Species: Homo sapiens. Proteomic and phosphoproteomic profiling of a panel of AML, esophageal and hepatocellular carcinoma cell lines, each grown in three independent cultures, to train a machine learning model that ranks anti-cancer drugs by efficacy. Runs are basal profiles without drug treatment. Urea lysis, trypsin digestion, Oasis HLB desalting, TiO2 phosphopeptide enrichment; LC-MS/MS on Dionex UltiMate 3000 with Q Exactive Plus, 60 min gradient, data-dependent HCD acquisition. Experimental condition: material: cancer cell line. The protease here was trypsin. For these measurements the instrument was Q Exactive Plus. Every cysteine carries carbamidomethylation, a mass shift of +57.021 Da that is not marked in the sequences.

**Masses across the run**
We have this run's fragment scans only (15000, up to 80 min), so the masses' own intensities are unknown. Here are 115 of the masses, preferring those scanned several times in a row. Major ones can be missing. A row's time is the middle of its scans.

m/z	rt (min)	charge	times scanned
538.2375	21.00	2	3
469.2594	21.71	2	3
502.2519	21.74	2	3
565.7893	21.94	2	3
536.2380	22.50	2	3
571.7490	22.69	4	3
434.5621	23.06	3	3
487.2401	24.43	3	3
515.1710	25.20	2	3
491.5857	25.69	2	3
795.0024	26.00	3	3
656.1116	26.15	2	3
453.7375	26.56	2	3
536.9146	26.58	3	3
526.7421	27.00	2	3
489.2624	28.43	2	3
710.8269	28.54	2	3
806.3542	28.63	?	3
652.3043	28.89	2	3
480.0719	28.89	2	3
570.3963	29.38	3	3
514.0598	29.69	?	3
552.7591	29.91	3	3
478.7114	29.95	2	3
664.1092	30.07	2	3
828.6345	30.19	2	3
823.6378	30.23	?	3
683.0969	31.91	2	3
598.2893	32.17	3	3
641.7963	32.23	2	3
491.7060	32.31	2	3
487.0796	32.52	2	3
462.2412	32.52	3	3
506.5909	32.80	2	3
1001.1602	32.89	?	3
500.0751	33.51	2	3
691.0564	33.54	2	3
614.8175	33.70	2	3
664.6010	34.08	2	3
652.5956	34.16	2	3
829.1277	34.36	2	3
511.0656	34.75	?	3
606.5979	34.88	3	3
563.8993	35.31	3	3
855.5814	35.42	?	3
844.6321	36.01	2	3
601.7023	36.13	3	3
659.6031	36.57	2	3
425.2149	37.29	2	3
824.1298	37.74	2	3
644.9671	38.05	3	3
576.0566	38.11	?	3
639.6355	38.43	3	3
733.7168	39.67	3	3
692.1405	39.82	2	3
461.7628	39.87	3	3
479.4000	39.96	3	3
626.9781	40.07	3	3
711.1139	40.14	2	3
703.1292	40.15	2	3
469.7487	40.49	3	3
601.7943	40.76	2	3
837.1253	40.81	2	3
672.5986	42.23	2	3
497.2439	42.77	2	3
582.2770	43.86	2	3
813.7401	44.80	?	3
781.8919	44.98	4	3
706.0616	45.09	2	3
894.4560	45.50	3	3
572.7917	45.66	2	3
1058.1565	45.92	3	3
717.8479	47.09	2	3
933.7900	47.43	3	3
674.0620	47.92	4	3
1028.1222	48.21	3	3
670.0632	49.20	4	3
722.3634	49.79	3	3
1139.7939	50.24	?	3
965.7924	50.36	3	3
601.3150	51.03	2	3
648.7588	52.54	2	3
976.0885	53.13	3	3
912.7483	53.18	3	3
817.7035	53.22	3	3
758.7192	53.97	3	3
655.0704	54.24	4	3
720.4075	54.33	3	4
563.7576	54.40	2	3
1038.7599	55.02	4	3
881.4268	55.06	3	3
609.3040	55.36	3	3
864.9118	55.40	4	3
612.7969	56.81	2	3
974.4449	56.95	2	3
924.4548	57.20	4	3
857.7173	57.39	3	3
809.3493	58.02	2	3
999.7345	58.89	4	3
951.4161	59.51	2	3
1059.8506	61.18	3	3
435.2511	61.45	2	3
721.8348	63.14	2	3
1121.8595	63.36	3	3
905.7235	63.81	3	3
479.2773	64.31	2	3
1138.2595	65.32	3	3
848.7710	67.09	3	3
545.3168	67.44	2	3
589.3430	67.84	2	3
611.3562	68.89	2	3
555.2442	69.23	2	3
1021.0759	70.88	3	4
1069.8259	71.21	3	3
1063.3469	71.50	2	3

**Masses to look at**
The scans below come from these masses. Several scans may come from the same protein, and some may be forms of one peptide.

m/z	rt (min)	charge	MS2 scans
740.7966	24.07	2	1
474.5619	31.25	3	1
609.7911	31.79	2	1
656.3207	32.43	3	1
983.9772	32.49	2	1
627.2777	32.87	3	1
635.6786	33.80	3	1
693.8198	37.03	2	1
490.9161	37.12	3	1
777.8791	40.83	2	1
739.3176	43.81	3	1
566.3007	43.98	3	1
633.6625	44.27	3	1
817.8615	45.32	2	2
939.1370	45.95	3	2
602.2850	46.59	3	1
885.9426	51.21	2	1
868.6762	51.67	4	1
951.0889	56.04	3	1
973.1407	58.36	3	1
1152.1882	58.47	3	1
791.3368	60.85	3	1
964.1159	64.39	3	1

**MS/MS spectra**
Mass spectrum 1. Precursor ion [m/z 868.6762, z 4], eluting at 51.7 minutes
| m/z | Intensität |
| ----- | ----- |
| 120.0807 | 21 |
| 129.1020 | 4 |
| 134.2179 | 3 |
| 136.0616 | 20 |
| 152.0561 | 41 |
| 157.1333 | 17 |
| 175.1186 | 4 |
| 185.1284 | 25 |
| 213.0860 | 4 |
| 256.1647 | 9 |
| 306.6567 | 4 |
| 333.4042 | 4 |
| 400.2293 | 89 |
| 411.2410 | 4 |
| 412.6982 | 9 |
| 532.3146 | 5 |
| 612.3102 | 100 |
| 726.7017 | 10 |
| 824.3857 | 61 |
Best hit: LAAAEETAVS(+79.97)PRKS(+79.97)PRPAGPQLFLPDPDPQR
Confidence: 45%
Could also be: LAAAEET(+79.97)AVS(+79.97)PRKSPRPAGPQLFLPDPDPQR 10%; LAAAEET(+79.97)AVSPRKS(+79.97)PRPAGPQLFLPDPDPQR 5%
Localization is not certain.
Interpreted peaks (top candidate): imm F = 120.0807; a2 = 157.1333; y1 = 175.1186; b2 = 185.1284; internal-PD = 213.0860; b3 = 256.1647; y5 2+ = 306.6567; y3 = 400.2293; y7 2+ = 412.6982; y5 = 612.3102; y7 = 824.3857

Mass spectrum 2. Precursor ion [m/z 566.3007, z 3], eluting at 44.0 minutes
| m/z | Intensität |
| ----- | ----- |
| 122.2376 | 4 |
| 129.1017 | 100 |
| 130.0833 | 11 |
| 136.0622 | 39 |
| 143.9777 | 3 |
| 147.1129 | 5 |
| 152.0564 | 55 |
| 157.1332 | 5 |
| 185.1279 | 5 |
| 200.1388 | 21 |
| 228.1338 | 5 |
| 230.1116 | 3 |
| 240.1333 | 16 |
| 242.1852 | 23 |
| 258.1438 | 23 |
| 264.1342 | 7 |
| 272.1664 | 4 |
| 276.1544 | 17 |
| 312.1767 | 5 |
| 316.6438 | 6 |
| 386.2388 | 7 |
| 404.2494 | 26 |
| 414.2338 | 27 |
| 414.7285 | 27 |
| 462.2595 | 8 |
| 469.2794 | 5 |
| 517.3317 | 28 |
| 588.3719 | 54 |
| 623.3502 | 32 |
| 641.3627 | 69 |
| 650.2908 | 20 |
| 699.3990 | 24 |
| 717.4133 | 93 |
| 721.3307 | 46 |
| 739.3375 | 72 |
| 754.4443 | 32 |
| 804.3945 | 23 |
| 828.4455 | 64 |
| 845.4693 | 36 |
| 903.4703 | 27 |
Best hit: KIS(+79.97)GTTALQEALKEK
Confidence: 55%
Could also be: KISGT(+79.97)TALQEALKEK 35%
Localization is not certain.
Interpreted peaks (top candidate): y1-H2O = 129.1017; y1 = 147.1129; internal-AL-CO = 157.1332; internal-AL = 185.1279; b2 = 242.1852; y2-H2O = 258.1438; y2 = 276.1544; y3-H2O = 386.2388; y3 = 404.2494; y7-H2O 2+ = 414.2338; y7-NH3 2+ = 414.7285; b5-H3PO4 = 469.2794; y4 = 517.3317; y5 = 588.3719; b7-H3PO4 = 641.3627; b6-H2O = 650.2908; y6-H2O = 699.3990; y6 = 717.4133; b7-H2O = 721.3307; b7 = 739.3375; b8-H3PO4 = 754.4443; y7-NH3 = 828.4455; y7 = 845.4693

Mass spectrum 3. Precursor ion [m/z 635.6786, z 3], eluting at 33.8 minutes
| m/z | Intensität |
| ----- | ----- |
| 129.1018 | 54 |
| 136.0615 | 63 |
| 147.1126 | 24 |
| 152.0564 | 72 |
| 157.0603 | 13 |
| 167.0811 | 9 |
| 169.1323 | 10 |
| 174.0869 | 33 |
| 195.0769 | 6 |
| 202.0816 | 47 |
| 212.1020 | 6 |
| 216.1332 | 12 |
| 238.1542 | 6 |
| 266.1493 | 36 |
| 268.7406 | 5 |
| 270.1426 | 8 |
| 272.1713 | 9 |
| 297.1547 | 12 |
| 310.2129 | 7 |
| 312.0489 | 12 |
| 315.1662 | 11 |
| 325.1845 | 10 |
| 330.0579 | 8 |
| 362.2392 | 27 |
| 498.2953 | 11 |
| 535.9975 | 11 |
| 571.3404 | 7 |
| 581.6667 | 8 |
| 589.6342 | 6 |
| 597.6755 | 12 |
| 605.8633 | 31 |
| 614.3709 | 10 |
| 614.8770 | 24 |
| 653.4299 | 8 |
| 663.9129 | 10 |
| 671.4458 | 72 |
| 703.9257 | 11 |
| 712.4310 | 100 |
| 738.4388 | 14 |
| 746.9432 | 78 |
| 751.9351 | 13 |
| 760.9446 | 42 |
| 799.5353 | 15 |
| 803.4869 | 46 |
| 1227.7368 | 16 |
Best hit: NSLS(+79.97)PVQATQKPLVSKK
Confidence: 99%
Interpreted peaks: y1-H2O = 129.1018; y1 = 147.1126; a2 = 174.0869; b2 = 202.0816; internal-SK = 216.1332; b3-H2O = 297.1547; internal-PLV = 310.2129; b3 = 315.1662; internal-PVQ = 325.1845; y3 = 362.2392; y11-NH3 2+ = 605.8633; y11 2+ = 614.3709; y6-H2O = 653.4299; y12 2+ = 663.9129; y6 = 671.4458; y13-NH3 2+ = 703.9257; y13 2+ = 712.4310; y14-H3PO4 2+ = 746.9432; y7 = 799.5353; y15-H3PO4 2+ = 803.4869; y11 = 1227.7368

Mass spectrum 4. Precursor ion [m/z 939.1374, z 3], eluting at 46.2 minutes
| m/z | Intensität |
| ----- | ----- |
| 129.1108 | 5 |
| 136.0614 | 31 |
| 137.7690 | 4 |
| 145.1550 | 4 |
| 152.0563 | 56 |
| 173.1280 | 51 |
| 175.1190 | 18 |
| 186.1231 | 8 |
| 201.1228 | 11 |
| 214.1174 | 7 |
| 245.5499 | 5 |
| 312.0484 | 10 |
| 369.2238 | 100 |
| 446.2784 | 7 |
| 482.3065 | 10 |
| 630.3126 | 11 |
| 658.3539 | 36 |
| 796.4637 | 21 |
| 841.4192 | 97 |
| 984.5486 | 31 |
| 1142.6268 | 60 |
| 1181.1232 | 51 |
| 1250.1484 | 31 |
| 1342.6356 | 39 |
Best hit: TVSS(+79.97)PPTSPRPGSAATVSASTSNIIPPR
Confidence: 70%
Could also be: TVS(+79.97)SPPTSPRPGSAATVSASTSNIIPPR 15%
Localization is not certain.
Interpreted peaks (top candidate): a2 = 173.1280; y1 = 175.1190; b2 = 201.1228; y3 = 369.2238; y4 = 482.3065; y7 = 796.4637; y9 = 984.5486; y11 = 1142.6268; y24 2+ = 1181.1232

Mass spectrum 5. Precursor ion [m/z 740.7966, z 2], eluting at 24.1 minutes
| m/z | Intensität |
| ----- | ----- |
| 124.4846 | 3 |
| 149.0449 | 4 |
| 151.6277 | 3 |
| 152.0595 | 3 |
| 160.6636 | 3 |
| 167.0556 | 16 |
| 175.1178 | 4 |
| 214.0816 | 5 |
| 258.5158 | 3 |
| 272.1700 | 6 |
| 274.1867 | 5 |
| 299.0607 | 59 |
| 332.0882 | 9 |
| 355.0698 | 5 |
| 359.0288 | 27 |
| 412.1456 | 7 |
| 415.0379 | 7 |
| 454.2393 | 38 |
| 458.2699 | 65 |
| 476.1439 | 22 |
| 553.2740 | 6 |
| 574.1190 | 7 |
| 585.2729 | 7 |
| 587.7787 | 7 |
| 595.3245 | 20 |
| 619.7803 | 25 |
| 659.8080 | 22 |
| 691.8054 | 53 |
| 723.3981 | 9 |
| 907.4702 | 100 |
Best hit: SGS(+79.97)M(+15.99)DPSGAHPSVR
Confidence: 95%
Interpreted peaks: y1 = 175.1178; b3-H3PO4 = 214.0816; y2 = 274.1867; y9 2+ = 454.2393; y4 = 458.2699; b5-H3PO4 = 476.1439; y11-CH4SO 2+ = 553.2740; b5 = 574.1190; y11 2+ = 585.2729; y5 = 595.3245; y12-H3PO4 2+ = 619.7803; p-H3PO4 2+ = 691.8054; y9 = 907.4702

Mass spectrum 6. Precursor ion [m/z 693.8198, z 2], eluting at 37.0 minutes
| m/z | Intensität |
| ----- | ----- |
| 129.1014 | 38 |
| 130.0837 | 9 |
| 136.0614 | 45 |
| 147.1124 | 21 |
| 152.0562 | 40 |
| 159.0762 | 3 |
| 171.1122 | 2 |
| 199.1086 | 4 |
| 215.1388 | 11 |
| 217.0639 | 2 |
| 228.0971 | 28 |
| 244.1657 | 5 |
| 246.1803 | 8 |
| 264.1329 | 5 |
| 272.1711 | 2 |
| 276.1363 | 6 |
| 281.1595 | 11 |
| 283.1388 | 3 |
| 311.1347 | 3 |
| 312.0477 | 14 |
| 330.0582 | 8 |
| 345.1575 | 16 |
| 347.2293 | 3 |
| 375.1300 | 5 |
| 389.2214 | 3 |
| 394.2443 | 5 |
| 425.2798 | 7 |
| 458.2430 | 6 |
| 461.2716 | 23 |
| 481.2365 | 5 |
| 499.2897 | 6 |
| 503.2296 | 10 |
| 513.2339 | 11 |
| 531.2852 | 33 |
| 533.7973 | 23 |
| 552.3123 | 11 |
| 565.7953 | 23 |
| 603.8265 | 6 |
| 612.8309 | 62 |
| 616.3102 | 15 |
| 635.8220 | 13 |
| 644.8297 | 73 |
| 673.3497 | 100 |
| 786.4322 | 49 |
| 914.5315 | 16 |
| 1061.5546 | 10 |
Best hit: SAS(+79.97)M(+15.99)KLPDNTVK
Confidence: 98%
Interpreted peaks: y1-H2O = 129.1014; y1-NH3 = 130.0837; y1 = 147.1124; b2 = 159.0762; b3-H3PO4 = 228.0971; y2 = 246.1803; internal-M(+15.99)K = 276.1363; y3 = 347.2293; b4-H3PO4 = 375.1300; internal-M(+15.99)KL = 389.2214; y4 = 461.2716; y9-CH4SO 2+ = 499.2897; b5-H3PO4 = 503.2296; y9 2+ = 531.2852; y10-H3PO4 2+ = 565.7953; b6-H3PO4 = 616.3102; p-H3PO4 2+ = 644.8297; y6 = 673.3497; y7 = 786.4322; y8 = 914.5315; y9 = 1061.5546

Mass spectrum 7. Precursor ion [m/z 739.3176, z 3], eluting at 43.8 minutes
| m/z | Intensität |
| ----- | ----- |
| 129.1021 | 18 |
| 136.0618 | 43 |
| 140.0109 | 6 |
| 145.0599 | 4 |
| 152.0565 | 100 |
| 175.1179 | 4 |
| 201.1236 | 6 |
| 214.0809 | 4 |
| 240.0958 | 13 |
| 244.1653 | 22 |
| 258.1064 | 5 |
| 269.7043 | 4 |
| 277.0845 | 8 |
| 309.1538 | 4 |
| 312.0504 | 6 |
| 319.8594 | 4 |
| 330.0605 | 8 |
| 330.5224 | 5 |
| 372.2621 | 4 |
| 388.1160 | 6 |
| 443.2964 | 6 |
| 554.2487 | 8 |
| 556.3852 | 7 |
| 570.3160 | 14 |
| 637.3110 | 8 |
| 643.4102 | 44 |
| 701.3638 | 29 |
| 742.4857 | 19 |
Best hit: SGS(+79.97)PSDNSGAEEM(+15.99)EVSLAKPK
Confidence: 60%
Could also be: SGSPS(+79.97)DNSGAEEM(+15.99)EVSLAKPK 15%; SGSPSDNS(+79.97)GAEEM(+15.99)EVSLAKPK 10%
Localization is not certain.
Interpreted peaks (top candidate): y1-H2O = 129.1021; b2 = 145.0599; b3-H3PO4 = 214.0809; internal-GAE-H2O = 240.0958; y2 = 244.1653; internal-GAE = 258.1064; y3 = 372.2621; y4 = 443.2964; y5 = 556.3852; y6 = 643.4102; y7 = 742.4857

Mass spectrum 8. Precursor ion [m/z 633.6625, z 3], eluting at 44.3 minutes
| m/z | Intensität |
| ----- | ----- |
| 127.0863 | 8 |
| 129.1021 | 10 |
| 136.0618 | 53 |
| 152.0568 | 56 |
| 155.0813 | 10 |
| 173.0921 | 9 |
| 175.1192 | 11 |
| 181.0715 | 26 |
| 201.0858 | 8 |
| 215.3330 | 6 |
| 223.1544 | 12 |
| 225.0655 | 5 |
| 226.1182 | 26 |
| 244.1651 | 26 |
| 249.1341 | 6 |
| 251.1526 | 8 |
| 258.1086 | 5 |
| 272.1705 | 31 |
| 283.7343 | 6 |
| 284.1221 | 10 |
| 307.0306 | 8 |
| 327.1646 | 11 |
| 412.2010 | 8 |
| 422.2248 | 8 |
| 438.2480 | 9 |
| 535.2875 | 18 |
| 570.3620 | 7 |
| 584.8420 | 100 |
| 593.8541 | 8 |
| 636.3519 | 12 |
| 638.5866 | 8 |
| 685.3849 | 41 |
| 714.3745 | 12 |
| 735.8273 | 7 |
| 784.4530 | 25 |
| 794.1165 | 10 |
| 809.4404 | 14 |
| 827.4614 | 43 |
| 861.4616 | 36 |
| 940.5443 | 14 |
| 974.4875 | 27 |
Best hit: KSVAAEGALLPQTPPS(+79.97)PR
Confidence: 75%
Could also be: KSVAAEGALLPQT(+79.97)PPSPR 15%
Localization is not certain.
Interpreted peaks (top candidate): y1 = 175.1192; internal-AEG = 258.1086; y2 = 272.1705; internal-PQT = 327.1646; y4-H3PO4 = 438.2480; y6-H3PO4 = 636.3519; b8 = 714.3745; b9-H2O = 809.4404; b9 = 827.4614; y8-H3PO4 = 861.4616; b10 = 940.5443

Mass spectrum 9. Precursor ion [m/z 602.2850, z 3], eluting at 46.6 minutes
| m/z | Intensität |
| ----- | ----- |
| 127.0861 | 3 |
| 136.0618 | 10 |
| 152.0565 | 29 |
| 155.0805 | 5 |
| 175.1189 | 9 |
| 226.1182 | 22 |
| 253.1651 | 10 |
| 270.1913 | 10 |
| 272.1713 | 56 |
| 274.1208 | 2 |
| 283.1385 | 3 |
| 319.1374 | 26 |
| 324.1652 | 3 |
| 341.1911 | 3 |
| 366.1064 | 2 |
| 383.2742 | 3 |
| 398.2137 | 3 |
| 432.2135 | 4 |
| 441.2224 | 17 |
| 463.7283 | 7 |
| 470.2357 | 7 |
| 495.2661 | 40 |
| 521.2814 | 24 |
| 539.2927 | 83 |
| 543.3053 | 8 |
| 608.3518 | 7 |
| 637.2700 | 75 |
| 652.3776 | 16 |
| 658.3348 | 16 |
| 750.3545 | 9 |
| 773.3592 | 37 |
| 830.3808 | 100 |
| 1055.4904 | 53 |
Best hit: LRLCDDGPQLPTS(+79.97)PR
Confidence: 95%
Interpreted peaks: b2-NH3 2+ = 127.0861; internal-GP = 155.0805; y1 = 175.1189; internal-PQ = 226.1182; b2-NH3 = 253.1651; b2 = 270.1913; y2 = 272.1713; internal-LC = 274.1208; internal-GPQ = 283.1385; y5 2+ = 319.1374; y3-H3PO4 = 341.1911; internal-PTS(+79.97) = 366.1064; b3 = 383.2742; y5-H3PO4 = 539.2927; b4 = 543.3053; y5 = 637.2700; y6-H3PO4 = 652.3776; b5 = 658.3348; y6 = 750.3545; b6 = 773.3592; b7 = 830.3808; b9 = 1055.4904

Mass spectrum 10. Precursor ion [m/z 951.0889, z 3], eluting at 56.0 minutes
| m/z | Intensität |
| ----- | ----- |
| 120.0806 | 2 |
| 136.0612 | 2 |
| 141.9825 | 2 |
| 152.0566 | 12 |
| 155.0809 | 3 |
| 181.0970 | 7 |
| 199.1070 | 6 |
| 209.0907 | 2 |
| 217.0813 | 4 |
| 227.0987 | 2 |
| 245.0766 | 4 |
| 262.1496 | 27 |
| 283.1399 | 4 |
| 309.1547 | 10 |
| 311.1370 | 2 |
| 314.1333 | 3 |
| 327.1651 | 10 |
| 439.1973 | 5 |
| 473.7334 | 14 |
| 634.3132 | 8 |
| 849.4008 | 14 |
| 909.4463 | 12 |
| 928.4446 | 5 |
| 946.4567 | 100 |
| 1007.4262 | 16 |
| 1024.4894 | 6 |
Best hit: AS(+79.97)SLNFLNKS(+79.97)VEEPTQPGGTGLSDSR
Confidence: 15%
Could also be: ASS(+79.97)LNFLNKS(+79.97)VEEPTQPGGTGLSDSR 15%; AS(+79.97)S(+79.97)LNFLNKSVEEPTQPGGTGLSDSR 10%; AS(+79.97)SLNFLNKSVEEPT(+79.97)QPGGTGLSDSR 10%
Localization is not certain.
Interpreted peaks (top candidate): imm F = 120.0806; internal-PG = 155.0809; internal-PT-H2O = 181.0970; internal-PT = 199.1070; y2 = 262.1496; internal-QPG = 283.1399; internal-PTQ-H2O = 309.1547; internal-PTQ = 327.1651; y10 2+ = 473.7334; y6 = 634.3132; y9 = 849.4008; y10-H2O = 928.4446; y10 = 946.4567

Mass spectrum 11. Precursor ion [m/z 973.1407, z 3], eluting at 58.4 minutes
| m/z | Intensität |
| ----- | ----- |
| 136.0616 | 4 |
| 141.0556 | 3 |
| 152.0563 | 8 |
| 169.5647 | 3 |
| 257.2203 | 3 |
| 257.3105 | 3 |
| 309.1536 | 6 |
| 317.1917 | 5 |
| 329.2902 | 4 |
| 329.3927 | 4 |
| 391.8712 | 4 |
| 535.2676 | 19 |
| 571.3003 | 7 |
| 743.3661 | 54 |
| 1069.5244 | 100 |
Best hit: TAPTSTIAPGVVM(+15.99)ASS(+79.97)PALPTQPAEEAAR
Confidence: 30%
Could also be: TAPTS(+79.97)TIAPGVVM(+15.99)ASSPALPTQPAEEAAR 10%; TAPTSTIAPGVVM(+15.99)AS(+79.97)SPALPTQPAEEAAR 5%; TAPTST(+79.97)IAPGVVM(+15.99)ASSPALPTQPAEEAAR 5%
Localization is not certain.
Interpreted peaks (top candidate): y3 = 317.1917; y10 2+ = 535.2676; y7 = 743.3661; y10 = 1069.5244

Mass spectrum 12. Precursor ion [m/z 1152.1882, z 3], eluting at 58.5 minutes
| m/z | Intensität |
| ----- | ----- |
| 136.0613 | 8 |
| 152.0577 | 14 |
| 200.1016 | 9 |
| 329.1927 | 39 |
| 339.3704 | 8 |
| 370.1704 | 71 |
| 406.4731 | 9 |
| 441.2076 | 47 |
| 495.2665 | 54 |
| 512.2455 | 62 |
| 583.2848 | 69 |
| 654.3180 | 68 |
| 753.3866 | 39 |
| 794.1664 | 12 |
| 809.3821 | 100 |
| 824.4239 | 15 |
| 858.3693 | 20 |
Best hit: (+42.01)-AAQGAAAAVAAGTSGVAGEGEPGPGENAAAEGTAPS(+79.97)PGR
Confidence: 90%
Interpreted peaks: internal-AQ = 200.1016; y3 = 329.1927; b4 = 370.1704; b5 = 441.2076; y5-H3PO4 = 495.2665; b6 = 512.2455; b7 = 583.2848; b8 = 654.3180; b9 = 753.3866; y18-H3PO4 2+ = 809.3821; b10 = 824.4239; y18 2+ = 858.3693

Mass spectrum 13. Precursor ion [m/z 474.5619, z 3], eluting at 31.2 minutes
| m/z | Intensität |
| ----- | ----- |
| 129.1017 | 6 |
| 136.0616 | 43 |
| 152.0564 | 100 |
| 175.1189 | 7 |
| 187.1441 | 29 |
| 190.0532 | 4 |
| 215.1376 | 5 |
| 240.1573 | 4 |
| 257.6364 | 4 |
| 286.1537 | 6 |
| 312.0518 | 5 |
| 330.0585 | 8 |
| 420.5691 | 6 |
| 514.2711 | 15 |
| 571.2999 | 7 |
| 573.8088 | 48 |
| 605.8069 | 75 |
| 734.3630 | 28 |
Best hit: IGRPM(+15.99)VAS(+79.97)PNQR
Confidence: 90%
Interpreted peaks: y1 = 175.1189; y4 2+ = 257.6364; b5 2+ = 286.1537; y4 = 514.2711; b5 = 571.2999; y11-H3PO4 2+ = 605.8069

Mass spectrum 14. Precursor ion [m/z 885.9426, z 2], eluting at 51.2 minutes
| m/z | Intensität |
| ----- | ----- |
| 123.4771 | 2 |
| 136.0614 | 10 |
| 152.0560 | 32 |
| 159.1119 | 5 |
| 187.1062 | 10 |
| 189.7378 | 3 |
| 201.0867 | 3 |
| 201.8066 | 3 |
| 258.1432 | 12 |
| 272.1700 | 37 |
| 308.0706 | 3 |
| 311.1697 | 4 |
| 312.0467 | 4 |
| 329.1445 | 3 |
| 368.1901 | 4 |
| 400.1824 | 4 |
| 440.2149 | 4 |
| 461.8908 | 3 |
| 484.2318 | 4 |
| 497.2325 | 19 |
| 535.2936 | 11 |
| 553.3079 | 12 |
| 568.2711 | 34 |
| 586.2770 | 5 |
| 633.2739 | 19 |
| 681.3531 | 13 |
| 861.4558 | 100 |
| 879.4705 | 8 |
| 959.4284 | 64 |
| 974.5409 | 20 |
Best hit: SVAAEGALLPQTPPS(+79.97)PR
Confidence: 85%
Interpreted peaks: a2 = 159.1119; b2 = 187.1062; internal-AE = 201.0867; b3 = 258.1432; y2 = 272.1700; b4-H2O = 311.1697; internal-AAEG = 329.1445; b5-H2O = 440.2149; b6-H2O = 497.2325; y5-H3PO4 = 535.2936; b7-H2O = 568.2711; b7 = 586.2770; y5 = 633.2739; b8-H2O = 681.3531; y8-H3PO4 = 861.4558; y8 = 959.4284; y9-H3PO4 = 974.5409

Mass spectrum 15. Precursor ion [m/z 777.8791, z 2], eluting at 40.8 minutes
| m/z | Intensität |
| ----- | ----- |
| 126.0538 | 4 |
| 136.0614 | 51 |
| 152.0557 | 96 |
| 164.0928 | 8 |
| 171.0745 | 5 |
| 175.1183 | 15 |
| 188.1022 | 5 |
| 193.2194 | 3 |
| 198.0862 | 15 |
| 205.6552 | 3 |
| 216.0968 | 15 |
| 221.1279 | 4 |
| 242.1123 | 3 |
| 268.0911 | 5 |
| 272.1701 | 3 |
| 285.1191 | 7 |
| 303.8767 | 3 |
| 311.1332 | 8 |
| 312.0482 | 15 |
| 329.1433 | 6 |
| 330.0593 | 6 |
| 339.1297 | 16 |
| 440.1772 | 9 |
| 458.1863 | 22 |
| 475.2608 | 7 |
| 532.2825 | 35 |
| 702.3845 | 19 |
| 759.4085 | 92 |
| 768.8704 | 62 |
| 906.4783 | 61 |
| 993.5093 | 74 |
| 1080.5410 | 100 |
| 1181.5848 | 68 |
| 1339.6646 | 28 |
Best hit: QSSATSSFGGLGGGSVR
Confidence: 99%
Interpreted peaks: y1 = 175.1183; a2 = 188.1022; b2-H2O = 198.0862; b2 = 216.0968; b3-H2O = 285.1191; b5-NH3 = 458.1863; y5 = 475.2608; y6 = 532.2825; y8 = 702.3845; y9 = 759.4085; p-H2O 2+ = 768.8704; y10 = 906.4783; y11 = 993.5093; y12 = 1080.5410; y13 = 1181.5848; y15 = 1339.6646

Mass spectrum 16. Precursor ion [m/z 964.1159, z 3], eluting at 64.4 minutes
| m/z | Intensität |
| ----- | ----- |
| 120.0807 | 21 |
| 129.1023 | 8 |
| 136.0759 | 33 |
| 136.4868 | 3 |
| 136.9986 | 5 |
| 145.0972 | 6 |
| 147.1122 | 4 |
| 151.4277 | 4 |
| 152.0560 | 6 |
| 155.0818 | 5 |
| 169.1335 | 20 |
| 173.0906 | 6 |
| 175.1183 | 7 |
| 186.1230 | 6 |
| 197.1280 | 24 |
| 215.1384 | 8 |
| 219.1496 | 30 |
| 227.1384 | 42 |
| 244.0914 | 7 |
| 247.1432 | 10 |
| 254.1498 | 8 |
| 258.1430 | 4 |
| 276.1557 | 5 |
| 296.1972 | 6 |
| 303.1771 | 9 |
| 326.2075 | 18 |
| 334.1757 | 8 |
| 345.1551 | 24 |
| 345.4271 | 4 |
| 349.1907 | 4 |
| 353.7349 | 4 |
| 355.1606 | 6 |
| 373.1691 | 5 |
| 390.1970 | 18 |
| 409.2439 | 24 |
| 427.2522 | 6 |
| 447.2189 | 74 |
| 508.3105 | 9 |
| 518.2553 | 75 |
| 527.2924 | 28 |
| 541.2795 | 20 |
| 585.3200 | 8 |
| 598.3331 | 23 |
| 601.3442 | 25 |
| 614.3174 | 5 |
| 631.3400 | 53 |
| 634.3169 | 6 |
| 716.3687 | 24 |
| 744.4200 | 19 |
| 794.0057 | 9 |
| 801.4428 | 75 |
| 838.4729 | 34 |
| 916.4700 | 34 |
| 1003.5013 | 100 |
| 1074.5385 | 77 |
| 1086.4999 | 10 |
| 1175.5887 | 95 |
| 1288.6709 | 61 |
Best hit: FVSSS(+79.97)SSGAYGGGYGGVLTASDGLLAGNEK isolated at M+2
Confidence: 20%
Could also be: FVSSSS(+79.97)SGAYGGGYGGVLTASDGLLAGNEK isolated at M+2 20%; FVSS(+79.97)SSSGAYGGGYGGVLTASDGLLAGNEK isolated at M+2 20%; FVSSSSS(+79.97)GAYGGGYGGVLTASDGLLAGNEK isolated at M+2 20%
Localization is not certain.
Interpreted peaks (top candidate): imm F = 120.0807; y1-H2O = 129.1023; imm Y = 136.0759; internal-TA-CO = 145.0972; y1 = 147.1122; internal-TA-H2O = 155.0818; internal-TA = 173.0906; internal-LT-H2O = 197.1280; internal-LT = 215.1384; a2 = 219.1496; internal-NE = 244.0914; b2 = 247.1432; y2-H2O = 258.1430; y2 = 276.1557; b3 = 334.1757; y3-NH3 = 373.1691; y3 = 390.1970; y4 = 447.2189; y5 = 518.2553; y6-NH3 = 614.3174; y6 = 631.3400; y7 = 744.4200; y8 = 801.4428; y9 = 916.4700; y10 = 1003.5013; y11 = 1074.5385; y12 = 1175.5887; y13 = 1288.6709

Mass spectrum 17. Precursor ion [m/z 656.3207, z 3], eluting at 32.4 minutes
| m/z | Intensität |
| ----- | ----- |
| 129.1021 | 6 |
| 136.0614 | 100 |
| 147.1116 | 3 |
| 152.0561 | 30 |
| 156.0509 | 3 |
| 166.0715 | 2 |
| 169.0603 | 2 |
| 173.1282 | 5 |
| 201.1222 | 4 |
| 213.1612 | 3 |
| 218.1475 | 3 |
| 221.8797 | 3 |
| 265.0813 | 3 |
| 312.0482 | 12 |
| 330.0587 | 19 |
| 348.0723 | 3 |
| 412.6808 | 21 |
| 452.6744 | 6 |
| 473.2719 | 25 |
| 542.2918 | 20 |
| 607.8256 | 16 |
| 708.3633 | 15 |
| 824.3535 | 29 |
Best hit: VTDKVLTANSNPSS(+79.97)PSAAK
Confidence: 80%
Could also be: VTDKVLTANSNPS(+79.97)SPSAAK 5%
Localization is not certain.
Interpreted peaks (top candidate): y1-H2O = 129.1021; y1 = 147.1116; a2 = 173.1282; b2 = 201.1222; y2 = 218.1475; y8 2+ = 412.6808; y5 = 473.2719; y6-H3PO4 = 542.2918; y8 = 824.3535

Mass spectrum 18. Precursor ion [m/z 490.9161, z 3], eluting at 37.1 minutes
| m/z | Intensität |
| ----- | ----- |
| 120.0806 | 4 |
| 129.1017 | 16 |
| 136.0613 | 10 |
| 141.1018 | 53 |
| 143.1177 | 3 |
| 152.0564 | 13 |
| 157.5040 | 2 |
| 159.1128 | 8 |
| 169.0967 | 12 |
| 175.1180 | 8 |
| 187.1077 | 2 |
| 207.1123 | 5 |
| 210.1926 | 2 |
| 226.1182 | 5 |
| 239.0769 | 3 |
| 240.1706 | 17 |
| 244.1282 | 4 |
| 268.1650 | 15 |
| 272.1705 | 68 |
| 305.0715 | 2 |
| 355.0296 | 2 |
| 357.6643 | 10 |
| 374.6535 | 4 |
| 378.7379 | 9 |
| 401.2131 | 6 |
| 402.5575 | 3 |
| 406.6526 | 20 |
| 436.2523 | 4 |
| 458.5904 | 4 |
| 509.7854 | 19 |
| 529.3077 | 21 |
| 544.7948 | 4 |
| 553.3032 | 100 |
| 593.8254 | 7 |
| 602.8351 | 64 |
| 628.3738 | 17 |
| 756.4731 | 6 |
Best hit: S(+79.97)VVSFDKVKEPR
Confidence: 99%
Interpreted peaks: imm F = 120.0806; internal-VS-CO = 159.1128; b2-H3PO4 = 169.0967; y1 = 175.1180; internal-VS = 187.1077; a2 = 239.0769; internal-DK = 244.1282; b3-H3PO4 = 268.1650; y2 = 272.1705; y6 2+ = 378.7379; y3 = 401.2131; y7 2+ = 436.2523; y8 2+ = 509.7854; y4 = 529.3077; y9 2+ = 553.3032; y10-H2O 2+ = 593.8254; y10 2+ = 602.8351; y5 = 628.3738; y6 = 756.4731

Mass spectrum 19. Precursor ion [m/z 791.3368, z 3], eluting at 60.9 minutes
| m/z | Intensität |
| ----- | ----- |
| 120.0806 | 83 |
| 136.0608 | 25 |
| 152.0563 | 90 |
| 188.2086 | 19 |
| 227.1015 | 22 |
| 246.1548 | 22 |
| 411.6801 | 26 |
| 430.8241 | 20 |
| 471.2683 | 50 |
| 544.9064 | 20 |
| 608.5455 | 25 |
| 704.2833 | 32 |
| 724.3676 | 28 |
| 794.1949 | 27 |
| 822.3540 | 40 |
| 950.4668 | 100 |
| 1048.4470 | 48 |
Best hit: SAM(+15.99)DSPVPASM(+15.99)FAPEPSS(+79.97)PGAAR
Confidence: 55%
Could also be: SAM(+15.99)DSPVPASM(+15.99)FAPEPS(+79.97)SPGAAR 5%
Localization is not certain.
Interpreted peaks (top candidate): imm F = 120.0806; internal-PE = 227.1015; y2 = 246.1548; y8 2+ = 411.6801; y5 = 471.2683; b7 = 704.2833; y8-H3PO4 = 724.3676; y8 = 822.3540; y10-H3PO4 = 950.4668; y10 = 1048.4470

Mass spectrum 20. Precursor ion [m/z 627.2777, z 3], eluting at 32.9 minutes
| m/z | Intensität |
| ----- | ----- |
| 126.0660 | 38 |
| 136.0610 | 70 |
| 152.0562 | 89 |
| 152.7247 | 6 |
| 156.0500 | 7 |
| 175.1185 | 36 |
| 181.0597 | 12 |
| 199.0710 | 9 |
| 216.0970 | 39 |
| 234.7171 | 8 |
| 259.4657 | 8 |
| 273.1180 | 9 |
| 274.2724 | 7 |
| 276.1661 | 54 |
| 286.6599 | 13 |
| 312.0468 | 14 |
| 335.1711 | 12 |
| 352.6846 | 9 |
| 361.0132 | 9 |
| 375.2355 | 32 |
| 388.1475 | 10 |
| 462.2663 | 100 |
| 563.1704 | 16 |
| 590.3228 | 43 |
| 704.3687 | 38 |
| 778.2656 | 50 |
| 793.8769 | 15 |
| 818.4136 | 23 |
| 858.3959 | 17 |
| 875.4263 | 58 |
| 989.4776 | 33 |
Best hit: SQGDM(+15.99)QDLNGNNQSVTR
Confidence: 99%
Interpreted peaks: y1 = 175.1185; b2-NH3 = 199.0710; b2 = 216.0970; b3 = 273.1180; y2 = 276.1661; y5-H2O 2+ = 286.6599; y6 2+ = 352.6846; y3 = 375.2355; b4 = 388.1475; y4 = 462.2663; y5 = 590.3228; y6 = 704.3687; b7 = 778.2656; y7 = 818.4136; y8-NH3 = 858.3959; y8 = 875.4263; y9 = 989.4776

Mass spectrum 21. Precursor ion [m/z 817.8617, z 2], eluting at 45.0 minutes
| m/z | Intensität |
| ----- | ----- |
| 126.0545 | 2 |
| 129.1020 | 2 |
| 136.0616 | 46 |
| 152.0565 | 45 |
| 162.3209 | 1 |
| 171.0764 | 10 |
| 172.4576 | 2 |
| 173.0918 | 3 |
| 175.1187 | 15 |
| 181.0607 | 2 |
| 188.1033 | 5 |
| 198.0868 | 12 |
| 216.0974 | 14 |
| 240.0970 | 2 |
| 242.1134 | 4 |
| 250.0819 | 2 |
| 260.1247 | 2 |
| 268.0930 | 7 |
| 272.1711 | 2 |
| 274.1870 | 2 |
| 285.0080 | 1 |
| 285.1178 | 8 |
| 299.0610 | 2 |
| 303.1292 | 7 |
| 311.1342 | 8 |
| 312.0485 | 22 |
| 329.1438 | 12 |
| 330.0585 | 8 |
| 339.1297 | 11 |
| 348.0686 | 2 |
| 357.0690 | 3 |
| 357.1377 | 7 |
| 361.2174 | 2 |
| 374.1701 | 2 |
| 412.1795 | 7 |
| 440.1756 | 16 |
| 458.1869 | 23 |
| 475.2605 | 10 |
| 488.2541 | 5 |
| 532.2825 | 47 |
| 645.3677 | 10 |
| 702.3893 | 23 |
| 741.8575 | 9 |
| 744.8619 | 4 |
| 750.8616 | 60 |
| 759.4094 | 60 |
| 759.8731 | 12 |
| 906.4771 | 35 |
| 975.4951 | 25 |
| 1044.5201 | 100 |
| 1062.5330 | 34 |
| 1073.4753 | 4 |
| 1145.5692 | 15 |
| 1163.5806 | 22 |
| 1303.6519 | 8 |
Compared with scan 15, this peptide measures about 79.97 Da heavier. Recurring here: scan 15's b2, y1, y5, y6, y8, y9 and y10. Moved by the same mass: scan 15's y11 to 1073.4753.
Best hit: QSSATSS(+79.97)FGGLGGGSVR
Confidence: 99%
Interpreted peaks: internal-AT = 173.0918; y1 = 175.1187; a2 = 188.1033; b2-H2O = 198.0868; b2 = 216.0974; internal-SAT-H2O = 242.1134; internal-SAT = 260.1247; y2 = 274.1870; b3-H2O = 285.1178; b3 = 303.1292; b4-NH3 = 357.1377; y3 = 361.2174; b4 = 374.1701; b5-NH3 = 458.1869; y5 = 475.2605; y11-H3PO4 2+ = 488.2541; y6 = 532.2825; y7 = 645.3677; y8 = 702.3893; y9 = 759.4094; y10 = 906.4771; y11-H3PO4 = 975.4951; y12-H3PO4 = 1062.5330; y11 = 1073.4753; y13-H3PO4 = 1163.5806

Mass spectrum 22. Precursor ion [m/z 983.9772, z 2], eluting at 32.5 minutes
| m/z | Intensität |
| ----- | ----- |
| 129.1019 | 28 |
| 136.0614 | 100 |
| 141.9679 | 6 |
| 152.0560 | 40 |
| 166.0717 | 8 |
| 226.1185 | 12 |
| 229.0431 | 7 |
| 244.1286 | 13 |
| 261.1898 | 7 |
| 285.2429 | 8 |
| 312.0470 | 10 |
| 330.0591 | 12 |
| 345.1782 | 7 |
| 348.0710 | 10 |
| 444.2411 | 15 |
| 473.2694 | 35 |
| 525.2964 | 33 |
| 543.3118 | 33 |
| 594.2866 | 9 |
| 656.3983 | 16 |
Best hit: VTDKVLTANSNPSS(+79.97)PSAAK
Confidence: 40%
Could also be: VTDKVLTANSNPS(+79.97)SPSAAK 5%; VTDKVLTANS(+79.97)NPSSPSAAK 5%
Localization is not certain.
Interpreted peaks (top candidate): y1-H2O = 129.1019; internal-TDK = 345.1782; b4 = 444.2411; y5 = 473.2694; b5-H2O = 525.2964; b5 = 543.3118; b6 = 656.3983

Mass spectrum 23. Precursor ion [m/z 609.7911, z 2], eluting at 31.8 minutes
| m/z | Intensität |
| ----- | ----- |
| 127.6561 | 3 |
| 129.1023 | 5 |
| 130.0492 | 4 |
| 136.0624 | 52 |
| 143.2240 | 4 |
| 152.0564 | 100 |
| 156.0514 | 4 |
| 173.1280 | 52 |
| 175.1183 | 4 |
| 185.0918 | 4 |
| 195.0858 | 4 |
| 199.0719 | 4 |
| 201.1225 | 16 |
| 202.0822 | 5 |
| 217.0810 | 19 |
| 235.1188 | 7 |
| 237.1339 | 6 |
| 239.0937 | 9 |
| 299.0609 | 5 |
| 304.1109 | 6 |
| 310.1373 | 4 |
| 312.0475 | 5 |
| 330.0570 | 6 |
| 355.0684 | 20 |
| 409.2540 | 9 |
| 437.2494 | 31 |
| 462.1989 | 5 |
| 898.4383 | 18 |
Best hit: unknown

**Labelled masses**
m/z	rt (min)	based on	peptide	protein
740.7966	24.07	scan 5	SGS(+79.97)M(+15.99)DPSGAHPSVR	KHDRBS1
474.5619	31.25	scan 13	IGRPM(+15.99)VAS(+79.97)PNQR	ANKHD1
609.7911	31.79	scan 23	unknown	-
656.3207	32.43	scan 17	VTDKVLTANSNPSS(+79.97)PSAAK (site uncertain)	MRGBP
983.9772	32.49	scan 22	VTDKVLTANSNPSS(+79.97)PSAAK (only a guess)	MRGBP, if the peptide is right
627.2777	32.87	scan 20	SQGDM(+15.99)QDLNGNNQSVTR	STAT3
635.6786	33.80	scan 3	NSLS(+79.97)PVQATQKPLVSKK	LAD1
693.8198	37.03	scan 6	SAS(+79.97)M(+15.99)KLPDNTVK	LAD1
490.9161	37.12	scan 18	S(+79.97)VVSFDKVKEPR	SAFB
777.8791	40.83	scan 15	QSSATSSFGGLGGGSVR	KRT19 (or a close relative)
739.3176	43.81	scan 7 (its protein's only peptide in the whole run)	SGS(+79.97)PSDNSGAEEM(+15.99)EVSLAKPK (site uncertain)	AKT1 (rests on one peptide)
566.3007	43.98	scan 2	KIS(+79.97)GTTALQEALKEK (site uncertain)	CLIP1 (or a close relative)
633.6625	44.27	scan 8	KSVAAEGALLPQTPPS(+79.97)PR (site uncertain)	RALGPS2
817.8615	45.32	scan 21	QSSATSS(+79.97)FGGLGGGSVR	KRT19 (or a close relative)
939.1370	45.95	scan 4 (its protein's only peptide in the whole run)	TVSS(+79.97)PPTSPRPGSAATVSASTSNIIPPR (site uncertain)	SRP72 (rests on one peptide)
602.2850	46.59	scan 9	LRLCDDGPQLPTS(+79.97)PR	SORBS3
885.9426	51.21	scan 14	SVAAEGALLPQTPPS(+79.97)PR	RALGPS2
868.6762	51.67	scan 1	LAAAEETAVS(+79.97)PRKS(+79.97)PRPAGPQLFLPDPDPQR (only a guess)	PAXX, if the peptide is right
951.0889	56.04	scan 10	AS(+79.97)SLNFLNKS(+79.97)VEEPTQPGGTGLSDSR (only a guess)	KLC2, if the peptide is right
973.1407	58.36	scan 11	TAPTSTIAPGVVM(+15.99)ASS(+79.97)PALPTQPAEEAAR (only a guess)	CREB1 (or a close relative), if the peptide is right
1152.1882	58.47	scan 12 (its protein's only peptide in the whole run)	(+42.01)-AAQGAAAAVAAGTSGVAGEGEPGPGENAAAEGTAPS(+79.97)PGR	KAT8 (rests on one peptide)
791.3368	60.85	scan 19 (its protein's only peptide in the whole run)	SAM(+15.99)DSPVPASM(+15.99)FAPEPSS(+79.97)PGAAR (uncertain)	GTPBP1, if the peptide is right (rests on one peptide)
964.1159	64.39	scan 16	FVSSS(+79.97)SSGAYGGGYGGVLTASDGLLAGNEK isolated at M+2 (only a guess)	KRT19 (or a close relative), if the peptide is right

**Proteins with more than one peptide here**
- Scans 3 and 6: 2 peptides of Ladinin-1 (LAD1, O00515). These scans cover residues 120-136 and 392-403 of its 517 residues.
- Scans 8 and 14: 2 peptides of Ras-specific guanine nucleotide-releasing factor RalGPS2 (RALGPS2, Q86X27). These scans cover residues 314-331 of its 583 residues.